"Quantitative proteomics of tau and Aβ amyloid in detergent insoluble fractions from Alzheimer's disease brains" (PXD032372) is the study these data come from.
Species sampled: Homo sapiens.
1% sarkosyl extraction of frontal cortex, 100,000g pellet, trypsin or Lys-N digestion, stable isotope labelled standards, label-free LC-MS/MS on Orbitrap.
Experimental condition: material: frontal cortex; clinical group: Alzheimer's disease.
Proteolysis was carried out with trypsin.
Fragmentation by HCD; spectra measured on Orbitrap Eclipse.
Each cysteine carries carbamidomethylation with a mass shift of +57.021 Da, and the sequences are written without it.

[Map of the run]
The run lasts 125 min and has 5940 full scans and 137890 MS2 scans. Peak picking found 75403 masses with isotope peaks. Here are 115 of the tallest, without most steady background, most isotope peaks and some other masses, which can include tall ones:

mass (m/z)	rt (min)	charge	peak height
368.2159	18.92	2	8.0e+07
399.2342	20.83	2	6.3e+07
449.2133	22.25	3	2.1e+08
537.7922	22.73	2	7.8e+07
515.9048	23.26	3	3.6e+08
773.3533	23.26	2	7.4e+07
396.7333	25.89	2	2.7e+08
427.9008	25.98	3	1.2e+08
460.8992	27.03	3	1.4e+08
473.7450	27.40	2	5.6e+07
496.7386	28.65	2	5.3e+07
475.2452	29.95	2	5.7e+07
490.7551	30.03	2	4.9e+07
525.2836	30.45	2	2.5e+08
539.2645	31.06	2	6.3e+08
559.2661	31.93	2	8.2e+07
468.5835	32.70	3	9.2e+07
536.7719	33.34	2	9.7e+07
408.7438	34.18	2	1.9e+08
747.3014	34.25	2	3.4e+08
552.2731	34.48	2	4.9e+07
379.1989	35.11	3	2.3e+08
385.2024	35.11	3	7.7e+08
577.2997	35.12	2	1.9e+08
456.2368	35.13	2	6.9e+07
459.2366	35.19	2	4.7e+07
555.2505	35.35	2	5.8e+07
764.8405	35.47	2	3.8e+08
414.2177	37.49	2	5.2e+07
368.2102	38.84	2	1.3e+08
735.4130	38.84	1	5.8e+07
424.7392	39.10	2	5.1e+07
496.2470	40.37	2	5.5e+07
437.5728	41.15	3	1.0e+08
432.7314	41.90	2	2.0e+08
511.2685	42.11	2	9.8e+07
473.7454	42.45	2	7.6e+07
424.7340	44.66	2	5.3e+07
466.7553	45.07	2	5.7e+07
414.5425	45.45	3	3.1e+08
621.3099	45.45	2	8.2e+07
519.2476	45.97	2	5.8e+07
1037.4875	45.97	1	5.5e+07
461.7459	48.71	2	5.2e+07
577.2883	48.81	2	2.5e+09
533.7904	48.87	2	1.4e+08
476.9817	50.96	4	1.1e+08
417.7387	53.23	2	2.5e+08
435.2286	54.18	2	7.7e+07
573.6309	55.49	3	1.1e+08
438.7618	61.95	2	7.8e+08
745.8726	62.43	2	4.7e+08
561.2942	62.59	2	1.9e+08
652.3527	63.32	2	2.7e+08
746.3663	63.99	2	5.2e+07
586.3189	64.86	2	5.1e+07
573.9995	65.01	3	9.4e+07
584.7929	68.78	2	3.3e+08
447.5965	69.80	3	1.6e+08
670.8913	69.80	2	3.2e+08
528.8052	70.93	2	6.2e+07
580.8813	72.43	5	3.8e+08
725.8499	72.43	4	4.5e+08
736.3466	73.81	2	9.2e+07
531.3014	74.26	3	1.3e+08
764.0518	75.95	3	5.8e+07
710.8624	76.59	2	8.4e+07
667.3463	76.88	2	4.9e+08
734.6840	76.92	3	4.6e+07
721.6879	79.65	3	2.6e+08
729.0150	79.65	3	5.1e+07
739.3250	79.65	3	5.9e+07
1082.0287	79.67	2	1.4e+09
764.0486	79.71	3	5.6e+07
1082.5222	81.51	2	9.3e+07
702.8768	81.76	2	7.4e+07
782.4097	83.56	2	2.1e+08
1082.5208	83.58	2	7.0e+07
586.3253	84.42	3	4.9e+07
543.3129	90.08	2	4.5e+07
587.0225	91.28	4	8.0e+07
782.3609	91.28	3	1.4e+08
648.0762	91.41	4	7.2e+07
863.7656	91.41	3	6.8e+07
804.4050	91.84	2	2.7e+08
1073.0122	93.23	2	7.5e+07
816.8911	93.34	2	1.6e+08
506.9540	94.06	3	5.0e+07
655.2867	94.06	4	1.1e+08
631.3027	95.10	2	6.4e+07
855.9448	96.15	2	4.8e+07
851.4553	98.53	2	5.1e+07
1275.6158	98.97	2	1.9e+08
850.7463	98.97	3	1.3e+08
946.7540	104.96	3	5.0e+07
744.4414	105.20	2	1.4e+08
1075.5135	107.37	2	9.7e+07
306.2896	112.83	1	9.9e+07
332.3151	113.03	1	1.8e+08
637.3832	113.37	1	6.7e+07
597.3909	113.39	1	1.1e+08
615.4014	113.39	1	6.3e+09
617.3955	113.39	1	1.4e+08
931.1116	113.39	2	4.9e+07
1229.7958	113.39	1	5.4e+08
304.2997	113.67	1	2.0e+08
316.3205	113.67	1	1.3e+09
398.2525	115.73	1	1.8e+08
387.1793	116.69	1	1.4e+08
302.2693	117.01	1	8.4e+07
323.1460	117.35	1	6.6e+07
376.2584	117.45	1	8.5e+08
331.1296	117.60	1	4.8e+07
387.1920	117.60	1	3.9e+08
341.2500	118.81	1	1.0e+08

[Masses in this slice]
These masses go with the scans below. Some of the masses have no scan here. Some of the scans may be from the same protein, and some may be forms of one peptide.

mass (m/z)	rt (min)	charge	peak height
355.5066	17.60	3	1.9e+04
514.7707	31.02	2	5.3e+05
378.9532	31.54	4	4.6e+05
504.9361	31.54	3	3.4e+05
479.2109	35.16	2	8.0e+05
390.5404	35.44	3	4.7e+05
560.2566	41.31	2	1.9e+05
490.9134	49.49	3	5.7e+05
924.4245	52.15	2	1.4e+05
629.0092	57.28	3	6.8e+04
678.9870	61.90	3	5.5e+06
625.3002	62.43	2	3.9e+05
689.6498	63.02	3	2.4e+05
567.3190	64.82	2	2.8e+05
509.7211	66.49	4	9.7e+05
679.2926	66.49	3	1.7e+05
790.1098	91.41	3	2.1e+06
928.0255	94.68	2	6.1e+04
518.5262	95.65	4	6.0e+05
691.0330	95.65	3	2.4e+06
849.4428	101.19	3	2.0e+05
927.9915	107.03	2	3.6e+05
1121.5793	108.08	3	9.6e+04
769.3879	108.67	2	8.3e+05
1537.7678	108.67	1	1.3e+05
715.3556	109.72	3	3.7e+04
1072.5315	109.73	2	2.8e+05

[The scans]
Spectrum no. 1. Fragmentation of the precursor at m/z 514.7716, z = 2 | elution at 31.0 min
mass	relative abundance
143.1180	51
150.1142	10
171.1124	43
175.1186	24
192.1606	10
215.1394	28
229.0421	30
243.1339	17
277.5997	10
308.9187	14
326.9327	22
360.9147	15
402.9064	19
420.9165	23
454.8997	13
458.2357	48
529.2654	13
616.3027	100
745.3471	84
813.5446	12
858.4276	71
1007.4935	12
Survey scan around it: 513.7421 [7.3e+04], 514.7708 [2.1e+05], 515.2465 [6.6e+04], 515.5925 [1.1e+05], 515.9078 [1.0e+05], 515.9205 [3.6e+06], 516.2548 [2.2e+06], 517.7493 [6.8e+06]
Ion assignments:
| m/z | ion |
|---|---|
| 143.12 | a2 |
| 171.11 | b2 |
| 175.12 | y1 |
| 215.14 | int(LE-CO) |
| 243.13 | int(LE) |
| 458.24 | y4 |
| 529.27 | y5 |
| 616.30 | y6 |
| 745.35 | y7 |
| 858.43 | y8 |
Peptide matches:
  AVLESAPADR, 0.99

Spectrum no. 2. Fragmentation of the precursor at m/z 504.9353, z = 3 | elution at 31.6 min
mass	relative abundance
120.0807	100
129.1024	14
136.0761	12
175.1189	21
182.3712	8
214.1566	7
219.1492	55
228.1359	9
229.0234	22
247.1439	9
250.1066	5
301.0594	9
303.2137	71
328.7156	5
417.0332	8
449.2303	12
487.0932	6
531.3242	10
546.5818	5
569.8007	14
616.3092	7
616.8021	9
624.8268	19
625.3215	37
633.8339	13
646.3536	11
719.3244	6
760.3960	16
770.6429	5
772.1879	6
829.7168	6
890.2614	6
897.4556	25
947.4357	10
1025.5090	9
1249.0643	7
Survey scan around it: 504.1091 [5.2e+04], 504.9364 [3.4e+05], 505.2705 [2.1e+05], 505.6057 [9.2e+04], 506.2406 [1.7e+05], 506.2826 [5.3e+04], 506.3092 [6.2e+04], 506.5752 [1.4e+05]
Ion assignments:
| m/z | ion |
|---|---|
| 120.08 | imm. F |
| 175.12 | y1 |
| 219.15 | a2 |
| 228.14 | int(VQ) |
| 247.14 | b2 |
| 303.21 | y2 |
| 449.23 | y7^2+ |
| 531.32 | y4 |
| 569.80 | y9^2+ |
| 624.83 | y10-H2O^2+ |
| 625.32 | y10-NH3^2+ |
| 633.83 | y10^2+ |
| 646.35 | y5 |
| 760.40 | y6 |
| 897.46 | y7 |
| 1025.51 | y8 |
Peptide matches:
  FVQLQHNDIDKR, 0.99

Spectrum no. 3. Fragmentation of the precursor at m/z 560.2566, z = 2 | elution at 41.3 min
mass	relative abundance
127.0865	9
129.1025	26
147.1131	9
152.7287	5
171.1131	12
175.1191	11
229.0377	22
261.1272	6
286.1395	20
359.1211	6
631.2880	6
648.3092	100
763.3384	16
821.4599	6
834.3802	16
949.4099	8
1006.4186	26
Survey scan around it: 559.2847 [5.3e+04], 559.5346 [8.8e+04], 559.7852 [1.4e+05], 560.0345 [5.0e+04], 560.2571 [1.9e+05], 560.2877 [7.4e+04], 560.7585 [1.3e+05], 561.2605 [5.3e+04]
Ion assignments:
| m/z | ion |
|---|---|
| 171.11 | b2 |
| 175.12 | y1 |
| 286.14 | b3 |
| 359.12 | int(GDAD) |
| 631.29 | y5-NH3 |
| 648.31 | y5 |
| 763.34 | y6 |
| 834.38 | y7 |
| 949.41 | y8 |
| 1006.42 | y9 |
Peptide matches:
  LGDADPNFDR, 0.99

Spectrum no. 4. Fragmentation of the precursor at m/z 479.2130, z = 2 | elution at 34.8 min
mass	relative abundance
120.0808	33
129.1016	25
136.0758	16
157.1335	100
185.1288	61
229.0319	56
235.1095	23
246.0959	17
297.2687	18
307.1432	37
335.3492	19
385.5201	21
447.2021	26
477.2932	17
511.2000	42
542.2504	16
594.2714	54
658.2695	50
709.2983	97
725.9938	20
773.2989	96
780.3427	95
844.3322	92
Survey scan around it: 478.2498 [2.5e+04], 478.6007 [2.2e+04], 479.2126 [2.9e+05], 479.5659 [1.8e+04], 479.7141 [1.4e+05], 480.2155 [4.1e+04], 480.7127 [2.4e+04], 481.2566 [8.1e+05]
Ion assignments:
| m/z | ion |
|---|---|
| 120.08 | imm. F |
| 129.10 | y1-H2O |
| 157.13 | a2 |
| 185.13 | b2 |
| 307.14 | y2 |
| 447.20 | y4-CH4SO |
| 511.20 | y4 |
| 594.27 | y5-CH4SO |
| 658.27 | y5 |
| 709.30 | y6-CH4SO |
| 773.30 | y6 |
| 844.33 | y7 |
Peptide matches:
  IADFGM[Oxidation]CK, 0.70
  LADFGM[Oxidation]CK, 0.25
These differ only by I and L, which have the same mass.

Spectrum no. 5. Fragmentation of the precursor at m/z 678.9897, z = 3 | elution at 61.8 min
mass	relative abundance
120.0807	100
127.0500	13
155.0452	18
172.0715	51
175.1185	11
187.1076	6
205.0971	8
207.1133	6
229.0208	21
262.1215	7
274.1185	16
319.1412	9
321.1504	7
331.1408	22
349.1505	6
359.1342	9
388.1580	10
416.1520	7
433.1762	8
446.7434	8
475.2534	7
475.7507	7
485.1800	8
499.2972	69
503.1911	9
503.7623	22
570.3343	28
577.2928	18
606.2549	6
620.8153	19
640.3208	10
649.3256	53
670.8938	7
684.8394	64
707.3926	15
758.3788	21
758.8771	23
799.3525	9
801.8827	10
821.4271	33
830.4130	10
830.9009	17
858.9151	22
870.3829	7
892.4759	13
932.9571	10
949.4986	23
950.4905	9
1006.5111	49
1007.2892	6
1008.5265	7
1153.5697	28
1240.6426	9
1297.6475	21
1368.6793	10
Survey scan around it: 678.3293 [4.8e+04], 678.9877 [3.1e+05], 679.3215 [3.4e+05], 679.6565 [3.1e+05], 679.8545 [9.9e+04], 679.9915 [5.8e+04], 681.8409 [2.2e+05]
Ion assignments:
| m/z | ion |
|---|---|
| 120.08 | imm. F |
| 155.05 | b2-NH3 |
| 172.07 | b2 |
| 175.12 | y1 |
| 205.10 | int(FG) |
| 319.14 | b3 |
| 349.15 | int(FGGS) |
| 359.13 | b4-NH3 |
| 416.15 | b5-NH3 |
| 433.18 | b5 |
| 446.74 | y10^2+ |
| 475.25 | y11^2+ |
| 475.75 | y11^2+ iso1 |
| 499.30 | y5 |
| 503.19 | b6-NH3 |
| 503.76 | y12^2+ |
| 570.33 | y6 |
| 577.29 | y13^2+ |
| 620.82 | y14^2+ |
| 640.32 | y15-H2O^2+ |
| 649.33 | y15^2+ |
| 684.84 | y16^2+ |
| 707.39 | y7 |
| 758.38 | y17^2+ |
| 758.88 | y17^2+ iso1 |
| 801.88 | y18^2+ |
| 821.43 | y9 |
| 830.41 | y19^2+ |
| 858.92 | y20^2+ |
| 892.48 | y10 |
| 949.50 | y11 |
| 1006.51 | y12 |
| 1153.57 | y13 |
| 1240.64 | y14 |
| 1297.65 | y15 |
| 1368.68 | y16 |
Peptide matches:
  GNFGGSFAGSFGGAGGHAPGVAR, 0.99

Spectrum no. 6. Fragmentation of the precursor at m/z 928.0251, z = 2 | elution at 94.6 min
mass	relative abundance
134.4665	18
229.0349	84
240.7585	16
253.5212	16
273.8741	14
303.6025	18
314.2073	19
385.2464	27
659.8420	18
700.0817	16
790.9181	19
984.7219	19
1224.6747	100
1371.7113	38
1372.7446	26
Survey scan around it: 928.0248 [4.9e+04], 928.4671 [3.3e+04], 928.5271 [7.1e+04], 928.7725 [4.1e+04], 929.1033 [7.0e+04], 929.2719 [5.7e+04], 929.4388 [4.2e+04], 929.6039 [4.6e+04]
Ion assignments:
| m/z | ion |
|---|---|
| 314.21 | b3 |
| 385.25 | b4 |
| 1224.67 | y12 |
| 1371.71 | y13 |
Peptide matches:
  TIVAVFPSPLAAQNASLR, 0.60
  none of these, 0.40

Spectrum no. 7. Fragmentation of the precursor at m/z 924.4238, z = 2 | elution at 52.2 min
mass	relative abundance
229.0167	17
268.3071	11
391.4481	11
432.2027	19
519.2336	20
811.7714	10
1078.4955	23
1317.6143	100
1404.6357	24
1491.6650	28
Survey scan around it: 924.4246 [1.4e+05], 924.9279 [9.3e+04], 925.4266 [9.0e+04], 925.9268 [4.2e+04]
Ion assignments:
| m/z | ion |
|---|---|
| 432.20 | y3 |
| 519.23 | y4 |
| 1078.50 | y9 |
| 1317.61 | y12 |
| 1404.64 | y13 |
| 1491.67 | y14 |
Peptide matches:
  AGVESSPAADTTELSPCR, 0.90

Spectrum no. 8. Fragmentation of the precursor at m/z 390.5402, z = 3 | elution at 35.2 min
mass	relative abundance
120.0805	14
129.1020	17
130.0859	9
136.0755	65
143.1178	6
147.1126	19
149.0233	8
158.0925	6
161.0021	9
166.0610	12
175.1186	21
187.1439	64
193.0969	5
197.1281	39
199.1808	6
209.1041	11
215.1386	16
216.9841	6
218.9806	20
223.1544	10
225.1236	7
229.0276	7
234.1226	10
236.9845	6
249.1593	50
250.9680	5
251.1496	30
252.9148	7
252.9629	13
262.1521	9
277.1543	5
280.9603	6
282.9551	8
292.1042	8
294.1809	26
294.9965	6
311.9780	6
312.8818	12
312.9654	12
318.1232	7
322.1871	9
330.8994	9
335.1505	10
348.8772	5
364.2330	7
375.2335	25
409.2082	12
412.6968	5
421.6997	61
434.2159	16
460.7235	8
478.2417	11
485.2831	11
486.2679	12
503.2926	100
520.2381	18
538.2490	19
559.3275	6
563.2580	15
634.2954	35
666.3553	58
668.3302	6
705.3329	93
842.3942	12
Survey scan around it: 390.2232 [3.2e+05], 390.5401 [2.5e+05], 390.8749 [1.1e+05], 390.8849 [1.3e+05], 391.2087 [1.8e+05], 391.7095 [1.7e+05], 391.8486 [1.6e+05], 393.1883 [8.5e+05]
Ion assignments:
| m/z | ion |
|---|---|
| 158.09 | y1-NH3 |
| 175.12 | y1 |
| 187.14 | a2 |
| 197.13 | b2-H2O |
| 215.14 | b2 |
| 318.12 | y2-NH3 |
| 322.19 | int(LHA) |
| 335.15 | y2 |
| 364.23 | int(LLH) |
| 412.70 | y7-H2O^2+ |
| 421.70 | y7^2+ |
| 434.22 | y3 |
| 478.24 | y8^2+ |
| 563.26 | y4 |
| 634.30 | y5 |
| 705.33 | y6 |
| 842.39 | y7 |
Peptide matches:
  TLLHAAEVCR, 0.99

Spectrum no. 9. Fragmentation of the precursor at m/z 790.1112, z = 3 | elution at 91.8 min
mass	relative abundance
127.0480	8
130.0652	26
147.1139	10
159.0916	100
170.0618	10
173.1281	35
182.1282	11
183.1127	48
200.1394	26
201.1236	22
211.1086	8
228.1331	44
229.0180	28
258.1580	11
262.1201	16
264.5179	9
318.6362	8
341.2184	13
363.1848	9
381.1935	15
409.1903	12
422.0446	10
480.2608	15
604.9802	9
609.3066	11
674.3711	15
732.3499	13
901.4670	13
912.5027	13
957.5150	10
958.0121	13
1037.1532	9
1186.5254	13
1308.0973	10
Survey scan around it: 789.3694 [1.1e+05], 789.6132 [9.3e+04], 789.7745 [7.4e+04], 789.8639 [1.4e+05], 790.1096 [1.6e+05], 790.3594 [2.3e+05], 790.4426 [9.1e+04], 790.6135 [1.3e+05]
Ion assignments: none
Peptide matches: unknown

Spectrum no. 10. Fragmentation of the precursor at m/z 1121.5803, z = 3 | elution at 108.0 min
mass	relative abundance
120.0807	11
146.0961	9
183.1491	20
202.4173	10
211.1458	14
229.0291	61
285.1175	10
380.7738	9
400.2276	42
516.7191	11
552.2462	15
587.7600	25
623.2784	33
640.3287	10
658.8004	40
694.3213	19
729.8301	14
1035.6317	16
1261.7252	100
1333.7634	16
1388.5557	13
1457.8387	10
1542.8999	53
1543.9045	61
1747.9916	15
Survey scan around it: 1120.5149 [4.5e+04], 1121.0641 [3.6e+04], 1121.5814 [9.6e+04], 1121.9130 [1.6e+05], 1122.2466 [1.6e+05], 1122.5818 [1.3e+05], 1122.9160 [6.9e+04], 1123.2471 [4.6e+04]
Ion assignments:
| m/z | ion |
|---|---|
| 120.08 | imm. F |
| 285.12 | b3-H2O |
| 400.23 | y4 |
| 1035.63 | y11 |
| 1261.73 | y13 |
| 1542.90 | y16 |
| 1543.90 | y16 iso1 |
Peptide matches:
  TNSICDGAAAAAAAAAAASGFPLAPEPAALLAVPGAR, 0.60
  none of these, 0.40

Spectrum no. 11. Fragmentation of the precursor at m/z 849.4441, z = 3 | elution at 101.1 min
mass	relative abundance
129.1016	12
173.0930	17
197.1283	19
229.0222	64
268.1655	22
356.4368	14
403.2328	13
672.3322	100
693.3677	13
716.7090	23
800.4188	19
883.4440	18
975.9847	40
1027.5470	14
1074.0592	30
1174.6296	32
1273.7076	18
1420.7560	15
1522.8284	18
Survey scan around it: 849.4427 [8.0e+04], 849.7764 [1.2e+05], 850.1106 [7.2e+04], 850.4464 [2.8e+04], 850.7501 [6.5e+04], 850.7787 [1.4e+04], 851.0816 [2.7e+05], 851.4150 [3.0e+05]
Ion assignments:
| m/z | ion |
|---|---|
| 173.09 | b2 |
| 197.13 | int(PV) |
| 268.17 | b3-H2O |
| 403.23 | y3 |
| 672.33 | y6 |
| 800.42 | y7 |
| 975.98 | y16^2+ |
| 1027.55 | y9 |
| 1074.06 | y18^2+ |
| 1174.63 | y10 |
| 1273.71 | y11 |
| 1420.76 | y12 |
Peptide matches:
  ATLNPVWNETFVFNLKPGDVER, 0.90

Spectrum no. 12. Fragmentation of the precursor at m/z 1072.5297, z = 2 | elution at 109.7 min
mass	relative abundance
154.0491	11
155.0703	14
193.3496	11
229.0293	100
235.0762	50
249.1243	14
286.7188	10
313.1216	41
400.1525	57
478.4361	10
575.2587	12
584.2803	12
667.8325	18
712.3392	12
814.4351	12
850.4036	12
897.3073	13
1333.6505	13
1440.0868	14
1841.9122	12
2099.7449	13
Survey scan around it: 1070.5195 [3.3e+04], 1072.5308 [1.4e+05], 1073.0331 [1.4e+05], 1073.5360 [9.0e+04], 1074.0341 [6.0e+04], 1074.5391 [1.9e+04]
Ion assignments:
| m/z | ion |
|---|---|
| 249.12 | y2-CH4SO |
| 313.12 | y2 |
| 400.15 | y3 |
| 584.28 | y5 |
| 712.34 | y6 |
| 1333.65 | b13 |
Peptide matches:
  GIGTVTFEQSIEAVQAISM[Oxidation]F, 0.90

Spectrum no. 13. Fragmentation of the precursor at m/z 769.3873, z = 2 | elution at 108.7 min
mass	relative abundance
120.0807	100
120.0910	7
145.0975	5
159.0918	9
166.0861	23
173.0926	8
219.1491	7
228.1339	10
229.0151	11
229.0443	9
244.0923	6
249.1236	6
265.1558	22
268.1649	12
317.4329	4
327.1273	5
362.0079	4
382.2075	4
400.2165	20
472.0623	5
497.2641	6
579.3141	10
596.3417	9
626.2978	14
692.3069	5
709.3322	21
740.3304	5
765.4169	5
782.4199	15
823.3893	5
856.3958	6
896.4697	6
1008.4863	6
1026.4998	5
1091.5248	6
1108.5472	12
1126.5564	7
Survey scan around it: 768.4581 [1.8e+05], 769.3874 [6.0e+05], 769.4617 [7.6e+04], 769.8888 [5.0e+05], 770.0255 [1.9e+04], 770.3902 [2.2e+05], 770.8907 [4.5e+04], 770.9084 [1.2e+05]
Ion assignments:
| m/z | ion |
|---|---|
| 120.08 | imm. F |
| 145.10 | a2 |
| 159.09 | imm. W |
| 166.09 | y1 |
| 173.09 | b2 |
| 228.13 | int(LN) |
| 244.09 | int(NE) |
| 249.12 | int(TF) |
| 265.16 | y2 |
| 268.16 | b3-H2O |
| 382.21 | b4-H2O |
| 400.22 | b4 |
| 579.31 | b6-NH3 |
| 596.34 | b6 |
| 626.30 | int(PVWNE) |
| 782.42 | b7 |
| 896.47 | b8 |
| 1008.49 | b9-NH3 |
| 1108.55 | b10-H2O |
| 1126.56 | b10 |
Peptide matches:
  ATLNPVWNETFVF, 0.99

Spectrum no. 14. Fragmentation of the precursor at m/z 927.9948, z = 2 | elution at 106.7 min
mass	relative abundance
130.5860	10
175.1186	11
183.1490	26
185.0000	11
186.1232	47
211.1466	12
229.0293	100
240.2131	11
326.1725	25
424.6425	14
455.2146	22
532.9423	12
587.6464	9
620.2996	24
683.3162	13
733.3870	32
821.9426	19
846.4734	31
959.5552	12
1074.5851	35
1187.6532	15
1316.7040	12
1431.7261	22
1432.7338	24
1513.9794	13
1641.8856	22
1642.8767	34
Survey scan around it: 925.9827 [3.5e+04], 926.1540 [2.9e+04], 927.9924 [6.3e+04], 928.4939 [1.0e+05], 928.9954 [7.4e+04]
Ion assignments:
| m/z | ion |
|---|---|
| 175.12 | y1 |
| 183.15 | int(PL-CO) |
| 186.12 | a2 |
| 211.15 | int(PL) |
| 326.17 | int(PLD) |
| 455.21 | int(PLDE) |
| 620.30 | y5 |
| 733.39 | y6 |
| 846.47 | y7 |
| 959.56 | y8 |
| 1074.59 | y9 |
| 1187.65 | y10 |
| 1316.70 | y11 |
| 1431.73 | y12 |
| 1432.73 | y12 iso1 |
| 1641.89 | y14 |
| 1642.88 | y14 iso1 |
Peptide matches:
  NVPLDEIDLLIQETSR, 0.99

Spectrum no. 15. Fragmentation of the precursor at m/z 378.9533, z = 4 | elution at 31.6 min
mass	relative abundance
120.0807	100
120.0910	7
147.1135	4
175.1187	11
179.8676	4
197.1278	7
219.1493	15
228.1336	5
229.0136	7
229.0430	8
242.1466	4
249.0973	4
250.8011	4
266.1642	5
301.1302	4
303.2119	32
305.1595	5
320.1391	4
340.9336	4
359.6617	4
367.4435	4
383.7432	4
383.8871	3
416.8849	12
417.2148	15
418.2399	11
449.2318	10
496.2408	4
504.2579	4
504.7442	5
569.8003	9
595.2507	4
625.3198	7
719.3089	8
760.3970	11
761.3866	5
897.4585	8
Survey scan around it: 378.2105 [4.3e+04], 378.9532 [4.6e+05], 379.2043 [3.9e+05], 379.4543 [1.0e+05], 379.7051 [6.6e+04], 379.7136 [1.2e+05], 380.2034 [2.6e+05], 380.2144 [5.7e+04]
Same neutral mass as scan 2, in a different charge state and at about the same time. Recurring here: scan 2's y1, y2, y6, y7, y7^2+ and y9^2+.
Ion assignments:
| m/z | ion |
|---|---|
| 120.08 | imm. F |
| 175.12 | y1 |
| 219.15 | a2 |
| 228.13 | int(VQ) |
| 266.16 | y4^2+ |
| 303.21 | y2 |
| 418.24 | y3 |
| 449.23 | y7^2+ |
| 504.26 | y8-H2O^2+ |
| 504.74 | y8-NH3^2+ |
| 569.80 | y9^2+ |
| 625.32 | y10-NH3^2+ |
| 760.40 | y6 |
| 897.46 | y7 |
Peptide matches:
  FVQLQHNDIDKR, 0.99

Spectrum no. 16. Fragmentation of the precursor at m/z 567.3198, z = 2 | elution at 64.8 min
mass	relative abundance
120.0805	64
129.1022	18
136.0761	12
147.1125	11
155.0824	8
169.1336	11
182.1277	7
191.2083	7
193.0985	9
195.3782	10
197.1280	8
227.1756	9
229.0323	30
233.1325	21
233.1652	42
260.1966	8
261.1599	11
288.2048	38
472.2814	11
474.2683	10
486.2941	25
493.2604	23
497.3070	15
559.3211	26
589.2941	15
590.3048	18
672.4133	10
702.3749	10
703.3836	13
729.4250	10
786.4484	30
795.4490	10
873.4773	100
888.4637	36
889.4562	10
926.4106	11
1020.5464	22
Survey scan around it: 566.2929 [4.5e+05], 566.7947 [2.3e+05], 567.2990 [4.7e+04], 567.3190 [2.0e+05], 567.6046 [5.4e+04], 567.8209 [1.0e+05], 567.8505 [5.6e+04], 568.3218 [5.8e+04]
Ion assignments:
| m/z | ion |
|---|---|
| 120.08 | imm. F |
| 233.17 | a2 |
| 261.16 | b2 |
| 288.20 | y2 |
| 559.32 | y5 |
| 729.43 | y7 |
| 786.45 | y8 |
| 873.48 | y9 |
| 1020.55 | y10 |
Peptide matches:
  IFSGGLSPSLR, 0.99

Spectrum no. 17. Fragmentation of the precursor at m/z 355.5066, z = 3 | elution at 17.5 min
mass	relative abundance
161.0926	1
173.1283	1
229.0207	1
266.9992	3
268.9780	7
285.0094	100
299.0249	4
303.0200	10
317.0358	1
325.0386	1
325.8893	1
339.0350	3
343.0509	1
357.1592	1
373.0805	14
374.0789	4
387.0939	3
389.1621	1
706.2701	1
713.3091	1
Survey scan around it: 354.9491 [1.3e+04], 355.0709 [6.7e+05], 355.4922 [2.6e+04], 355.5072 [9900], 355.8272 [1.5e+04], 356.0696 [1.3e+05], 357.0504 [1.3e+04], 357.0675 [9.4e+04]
Ion assignments:
| m/z | ion |
|---|---|
| 389.16 | b7^2+ |
| 706.27 | b6 |
| 713.31 | b7-CH4SO |
Peptide matches:
  KM[Oxidation]ADEDALR, 0.90

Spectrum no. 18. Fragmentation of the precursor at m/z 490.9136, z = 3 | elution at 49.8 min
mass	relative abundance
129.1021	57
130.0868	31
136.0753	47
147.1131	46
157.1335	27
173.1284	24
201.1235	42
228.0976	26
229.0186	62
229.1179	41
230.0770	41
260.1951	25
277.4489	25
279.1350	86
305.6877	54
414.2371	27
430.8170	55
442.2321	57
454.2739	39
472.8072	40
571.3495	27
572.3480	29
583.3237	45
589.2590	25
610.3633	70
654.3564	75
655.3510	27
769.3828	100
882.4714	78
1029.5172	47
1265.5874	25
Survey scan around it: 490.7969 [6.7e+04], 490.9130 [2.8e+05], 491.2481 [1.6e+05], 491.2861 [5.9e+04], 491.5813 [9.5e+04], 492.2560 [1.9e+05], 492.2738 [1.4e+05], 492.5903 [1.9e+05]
Ion assignments:
| m/z | ion |
|---|---|
| 129.10 | y1-H2O |
| 130.09 | y1-NH3 |
| 147.11 | y1 |
| 201.12 | a2 |
| 229.12 | b2 |
| 230.08 | int(DN) |
| 260.20 | y2 |
| 414.24 | a4 |
| 442.23 | b4 |
| 454.27 | y4 |
| 583.32 | y5 |
| 589.26 | b5 |
| 654.36 | y6 |
| 769.38 | y7 |
| 882.47 | y8 |
| 1029.52 | y9 |
Peptide matches:
  LDNVM[Oxidation]LDAEGHIK, 0.99

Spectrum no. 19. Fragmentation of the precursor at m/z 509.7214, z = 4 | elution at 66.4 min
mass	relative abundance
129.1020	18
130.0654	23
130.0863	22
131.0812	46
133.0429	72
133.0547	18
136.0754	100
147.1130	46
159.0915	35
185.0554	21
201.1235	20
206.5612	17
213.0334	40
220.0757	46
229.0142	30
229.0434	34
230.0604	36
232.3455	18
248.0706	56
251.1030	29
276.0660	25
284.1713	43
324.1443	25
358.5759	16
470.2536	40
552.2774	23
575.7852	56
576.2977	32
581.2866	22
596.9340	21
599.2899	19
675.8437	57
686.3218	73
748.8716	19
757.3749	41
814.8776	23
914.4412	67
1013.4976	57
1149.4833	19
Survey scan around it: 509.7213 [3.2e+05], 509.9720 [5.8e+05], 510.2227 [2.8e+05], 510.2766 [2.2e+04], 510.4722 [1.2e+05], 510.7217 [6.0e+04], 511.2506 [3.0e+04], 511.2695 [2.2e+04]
Ion assignments:
| m/z | ion |
|---|---|
| 129.10 | y1-H2O |
| 130.09 | y1-NH3 |
| 133.04 | imm. C(cam) |
| 136.08 | imm. Y |
| 147.11 | y1 |
| 159.09 | imm. W |
| 201.12 | int(SL) |
| 220.08 | a2 |
| 230.06 | b2-H2O |
| 248.07 | b2 |
| 251.10 | int(YS) |
| 276.07 | int(CD) |
| 284.17 | y2 |
| 324.14 | int(WH) |
| 470.25 | y3 |
| 575.79 | y9^2+ |
| 581.29 | y4-H2O |
| 596.93 | y14^3+ |
| 599.29 | y4 |
| 675.84 | y11^2+ |
| 686.32 | y5 |
| 748.87 | y12-NH3^2+ |
| 757.37 | y12^2+ |
| 814.88 | y13^2+ |
| 914.44 | y7 |
| 1013.50 | y8 |
Peptide matches:
  SCCDYSLHVDISEWHK, 0.99

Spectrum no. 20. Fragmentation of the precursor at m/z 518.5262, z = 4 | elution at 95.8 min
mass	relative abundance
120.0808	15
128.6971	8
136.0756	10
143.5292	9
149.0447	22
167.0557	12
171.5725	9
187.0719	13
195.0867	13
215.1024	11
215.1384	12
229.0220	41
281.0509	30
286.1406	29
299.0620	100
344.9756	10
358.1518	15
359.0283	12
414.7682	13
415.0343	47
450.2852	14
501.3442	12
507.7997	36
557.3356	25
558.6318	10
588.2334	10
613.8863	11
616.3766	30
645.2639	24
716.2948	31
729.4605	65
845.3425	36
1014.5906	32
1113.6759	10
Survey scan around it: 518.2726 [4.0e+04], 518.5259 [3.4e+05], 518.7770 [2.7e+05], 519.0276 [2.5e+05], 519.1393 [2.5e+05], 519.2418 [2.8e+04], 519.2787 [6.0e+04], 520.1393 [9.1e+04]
Ion assignments:
| m/z | ion |
|---|---|
| 136.08 | imm. Y |
| 187.07 | int(EG) |
| 195.09 | b2 |
| 215.10 | int(VD) |
| 286.14 | int(VDA) |
| 358.15 | b3 |
| 414.77 | y7^2+ |
| 450.29 | y8^2+ |
| 501.34 | y4 |
| 507.80 | y9^2+ |
| 557.34 | y10^2+ |
| 588.23 | b5 |
| 613.89 | y11^2+ |
| 616.38 | y5 |
| 645.26 | b6 |
| 716.29 | b7 |
| 729.46 | y6 |
| 845.34 | b8 |
| 1014.59 | y9 |
| 1113.68 | y10 |
Peptide matches:
  GHYTEGAELVDAVLDVVRK, 0.99

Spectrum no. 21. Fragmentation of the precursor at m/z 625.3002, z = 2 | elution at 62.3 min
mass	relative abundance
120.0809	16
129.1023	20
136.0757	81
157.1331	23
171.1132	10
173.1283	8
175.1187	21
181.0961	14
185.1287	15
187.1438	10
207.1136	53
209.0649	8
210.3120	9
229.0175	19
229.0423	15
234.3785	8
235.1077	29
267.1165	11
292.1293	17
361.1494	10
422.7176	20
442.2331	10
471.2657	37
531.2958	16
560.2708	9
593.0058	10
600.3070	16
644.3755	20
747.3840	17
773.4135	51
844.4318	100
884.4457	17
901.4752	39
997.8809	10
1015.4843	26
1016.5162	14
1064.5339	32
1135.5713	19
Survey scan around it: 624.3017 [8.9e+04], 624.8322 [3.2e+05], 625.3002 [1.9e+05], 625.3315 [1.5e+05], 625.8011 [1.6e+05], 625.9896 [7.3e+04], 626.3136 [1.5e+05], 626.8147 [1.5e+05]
Ion assignments:
| m/z | ion |
|---|---|
| 120.08 | imm. F |
| 175.12 | y1 |
| 207.11 | a2 |
| 235.11 | b2 |
| 292.13 | b3 |
| 422.72 | y7^2+ |
| 471.27 | y4 |
| 600.31 | y5 |
| 747.38 | y6 |
| 844.43 | y7 |
| 1015.48 | y9 |
Peptide matches:
  SFGNPFEPQAR, 0.99
Another precursor seems to contribute: LAYQELQIDR, 2+, precursor 624.83. Ions: b2 185.13, y5 644.38, y6 773.41, y7 901.48, y8 1064.53, y9 1135.57

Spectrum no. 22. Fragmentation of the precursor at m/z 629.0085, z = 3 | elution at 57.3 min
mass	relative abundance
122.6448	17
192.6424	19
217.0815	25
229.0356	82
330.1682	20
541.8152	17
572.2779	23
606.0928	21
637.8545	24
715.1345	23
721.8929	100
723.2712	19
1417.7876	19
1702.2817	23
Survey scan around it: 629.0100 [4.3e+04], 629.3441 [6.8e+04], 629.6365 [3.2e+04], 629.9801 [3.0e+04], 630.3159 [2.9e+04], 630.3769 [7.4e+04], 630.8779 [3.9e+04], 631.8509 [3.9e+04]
Ion assignments:
| m/z | ion |
|---|---|
| 217.08 | b2 |
| 330.17 | b3 |
| 637.85 | y12^2+ |
| 721.89 | y14^2+ |
Peptide matches:
  SEILPASLQSATARPTSR, 0.60
  none of these, 0.40

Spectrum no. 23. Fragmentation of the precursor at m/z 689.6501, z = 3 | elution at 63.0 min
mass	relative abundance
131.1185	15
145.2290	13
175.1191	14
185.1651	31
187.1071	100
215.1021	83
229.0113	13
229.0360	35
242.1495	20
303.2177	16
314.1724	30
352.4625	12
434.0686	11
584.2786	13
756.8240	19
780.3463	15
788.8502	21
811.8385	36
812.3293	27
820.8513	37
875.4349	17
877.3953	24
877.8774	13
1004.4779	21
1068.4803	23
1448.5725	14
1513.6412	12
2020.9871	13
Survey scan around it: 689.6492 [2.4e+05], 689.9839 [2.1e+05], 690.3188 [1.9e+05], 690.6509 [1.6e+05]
Ion assignments:
| m/z | ion |
|---|---|
| 175.12 | y1 |
| 187.11 | a2 |
| 215.10 | b2 |
| 242.15 | int(IQ) |
| 303.22 | y2 |
| 314.17 | b3 |
| 584.28 | y9^2+ |
| 756.82 | y12^2+ |
| 788.85 | y13-CH4SO^2+ |
| 811.84 | y13-H2O^2+ |
| 812.33 | y13-NH3^2+ |
| 820.85 | y13^2+ |
| 877.40 | y14^2+ |
| 1068.48 | y8 |
Peptide matches:
  DVVIQDDDVECTM[Oxidation]VEKR, 0.99

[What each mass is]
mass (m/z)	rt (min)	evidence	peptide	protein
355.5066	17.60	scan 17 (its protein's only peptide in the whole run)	KM[Oxidation]ADEDALR	RNF20 (rests on one peptide)
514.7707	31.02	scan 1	AVLESAPADR	RASGRF2
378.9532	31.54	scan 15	FVQLQHNDIDKR	CPEB3
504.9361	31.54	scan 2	FVQLQHNDIDKR	CPEB3
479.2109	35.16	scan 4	IADFGM[Oxidation]CK (I or L uncertain)	PRKCB (or a close relative)
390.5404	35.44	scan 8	TLLHAAEVCR	FBXO41
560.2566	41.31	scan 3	LGDADPNFDR	SIK3
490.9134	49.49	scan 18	LDNVM[Oxidation]LDAEGHIK	PRKCG
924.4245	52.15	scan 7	AGVESSPAADTTELSPCR	RASGRF2
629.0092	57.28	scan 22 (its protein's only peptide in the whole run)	SEILPASLQSATARPTSR (uncertain)	NCOA1, if the peptide is right (rests on one peptide)
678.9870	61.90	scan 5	GNFGGSFAGSFGGAGGHAPGVAR	HNRNPM
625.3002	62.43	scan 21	SFGNPFEPQAR	CAMKK1
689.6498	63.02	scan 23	DVVIQDDDVECTM[Oxidation]VEKR	PRKCB (or a close relative)
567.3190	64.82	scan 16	IFSGGLSPSLR	TBC1D17
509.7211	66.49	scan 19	SCCDYSLHVDISEWHK	DPYSL2
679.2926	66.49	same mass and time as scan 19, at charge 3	SCCDYSLHVDISEWHK	DPYSL2
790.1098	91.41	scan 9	unknown	-
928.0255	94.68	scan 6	TIVAVFPSPLAAQNASLR (uncertain)	R3HDM2, if the peptide is right
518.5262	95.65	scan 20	GHYTEGAELVDAVLDVVRK	TUBB4A (or a close relative)
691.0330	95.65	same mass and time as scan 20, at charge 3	GHYTEGAELVDAVLDVVRK	TUBB4A (or a close relative)
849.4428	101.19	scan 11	ATLNPVWNETFVFNLKPGDVER	PRKCG
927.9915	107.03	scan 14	NVPLDEIDLLIQETSR	LIMK1
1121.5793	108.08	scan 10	TNSICDGAAAAAAAAAAASGFPLAPEPAALLAVPGAR (uncertain)	FBXO41, if the peptide is right
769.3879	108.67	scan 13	ATLNPVWNETFVF	PRKCG
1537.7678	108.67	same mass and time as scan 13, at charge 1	ATLNPVWNETFVF	PRKCG
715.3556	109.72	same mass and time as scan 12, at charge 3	GIGTVTFEQSIEAVQAISM[Oxidation]F	HNRNPM
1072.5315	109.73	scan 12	GIGTVTFEQSIEAVQAISM[Oxidation]F	HNRNPM

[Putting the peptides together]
- Scans 1 and 7: 2 peptides of Ras-specific guanine nucleotide-releasing factor 2 (RASGRF2, O14827). These scans cover residues 824-851 of its 1237 residues.
- Scans 4 and 23: 2 peptides of Protein kinase C beta type (PRKCB, P05771). These scans cover residues 376-392 and 482-489 of its 671 residues. Each could also come from a close relative.
- Scans 5 and 12: 2 peptides of Heterogeneous nuclear ribonucleoprotein M (HNRNPM, P52272). These scans cover residues 245-264 and 628-650 of its 730 residues.
- Scans 11, 13 and 18: 3 peptides of Protein kinase C gamma type (PRKCG, P05129). These scans cover residues 217-238 and 483-495 of its 697 residues.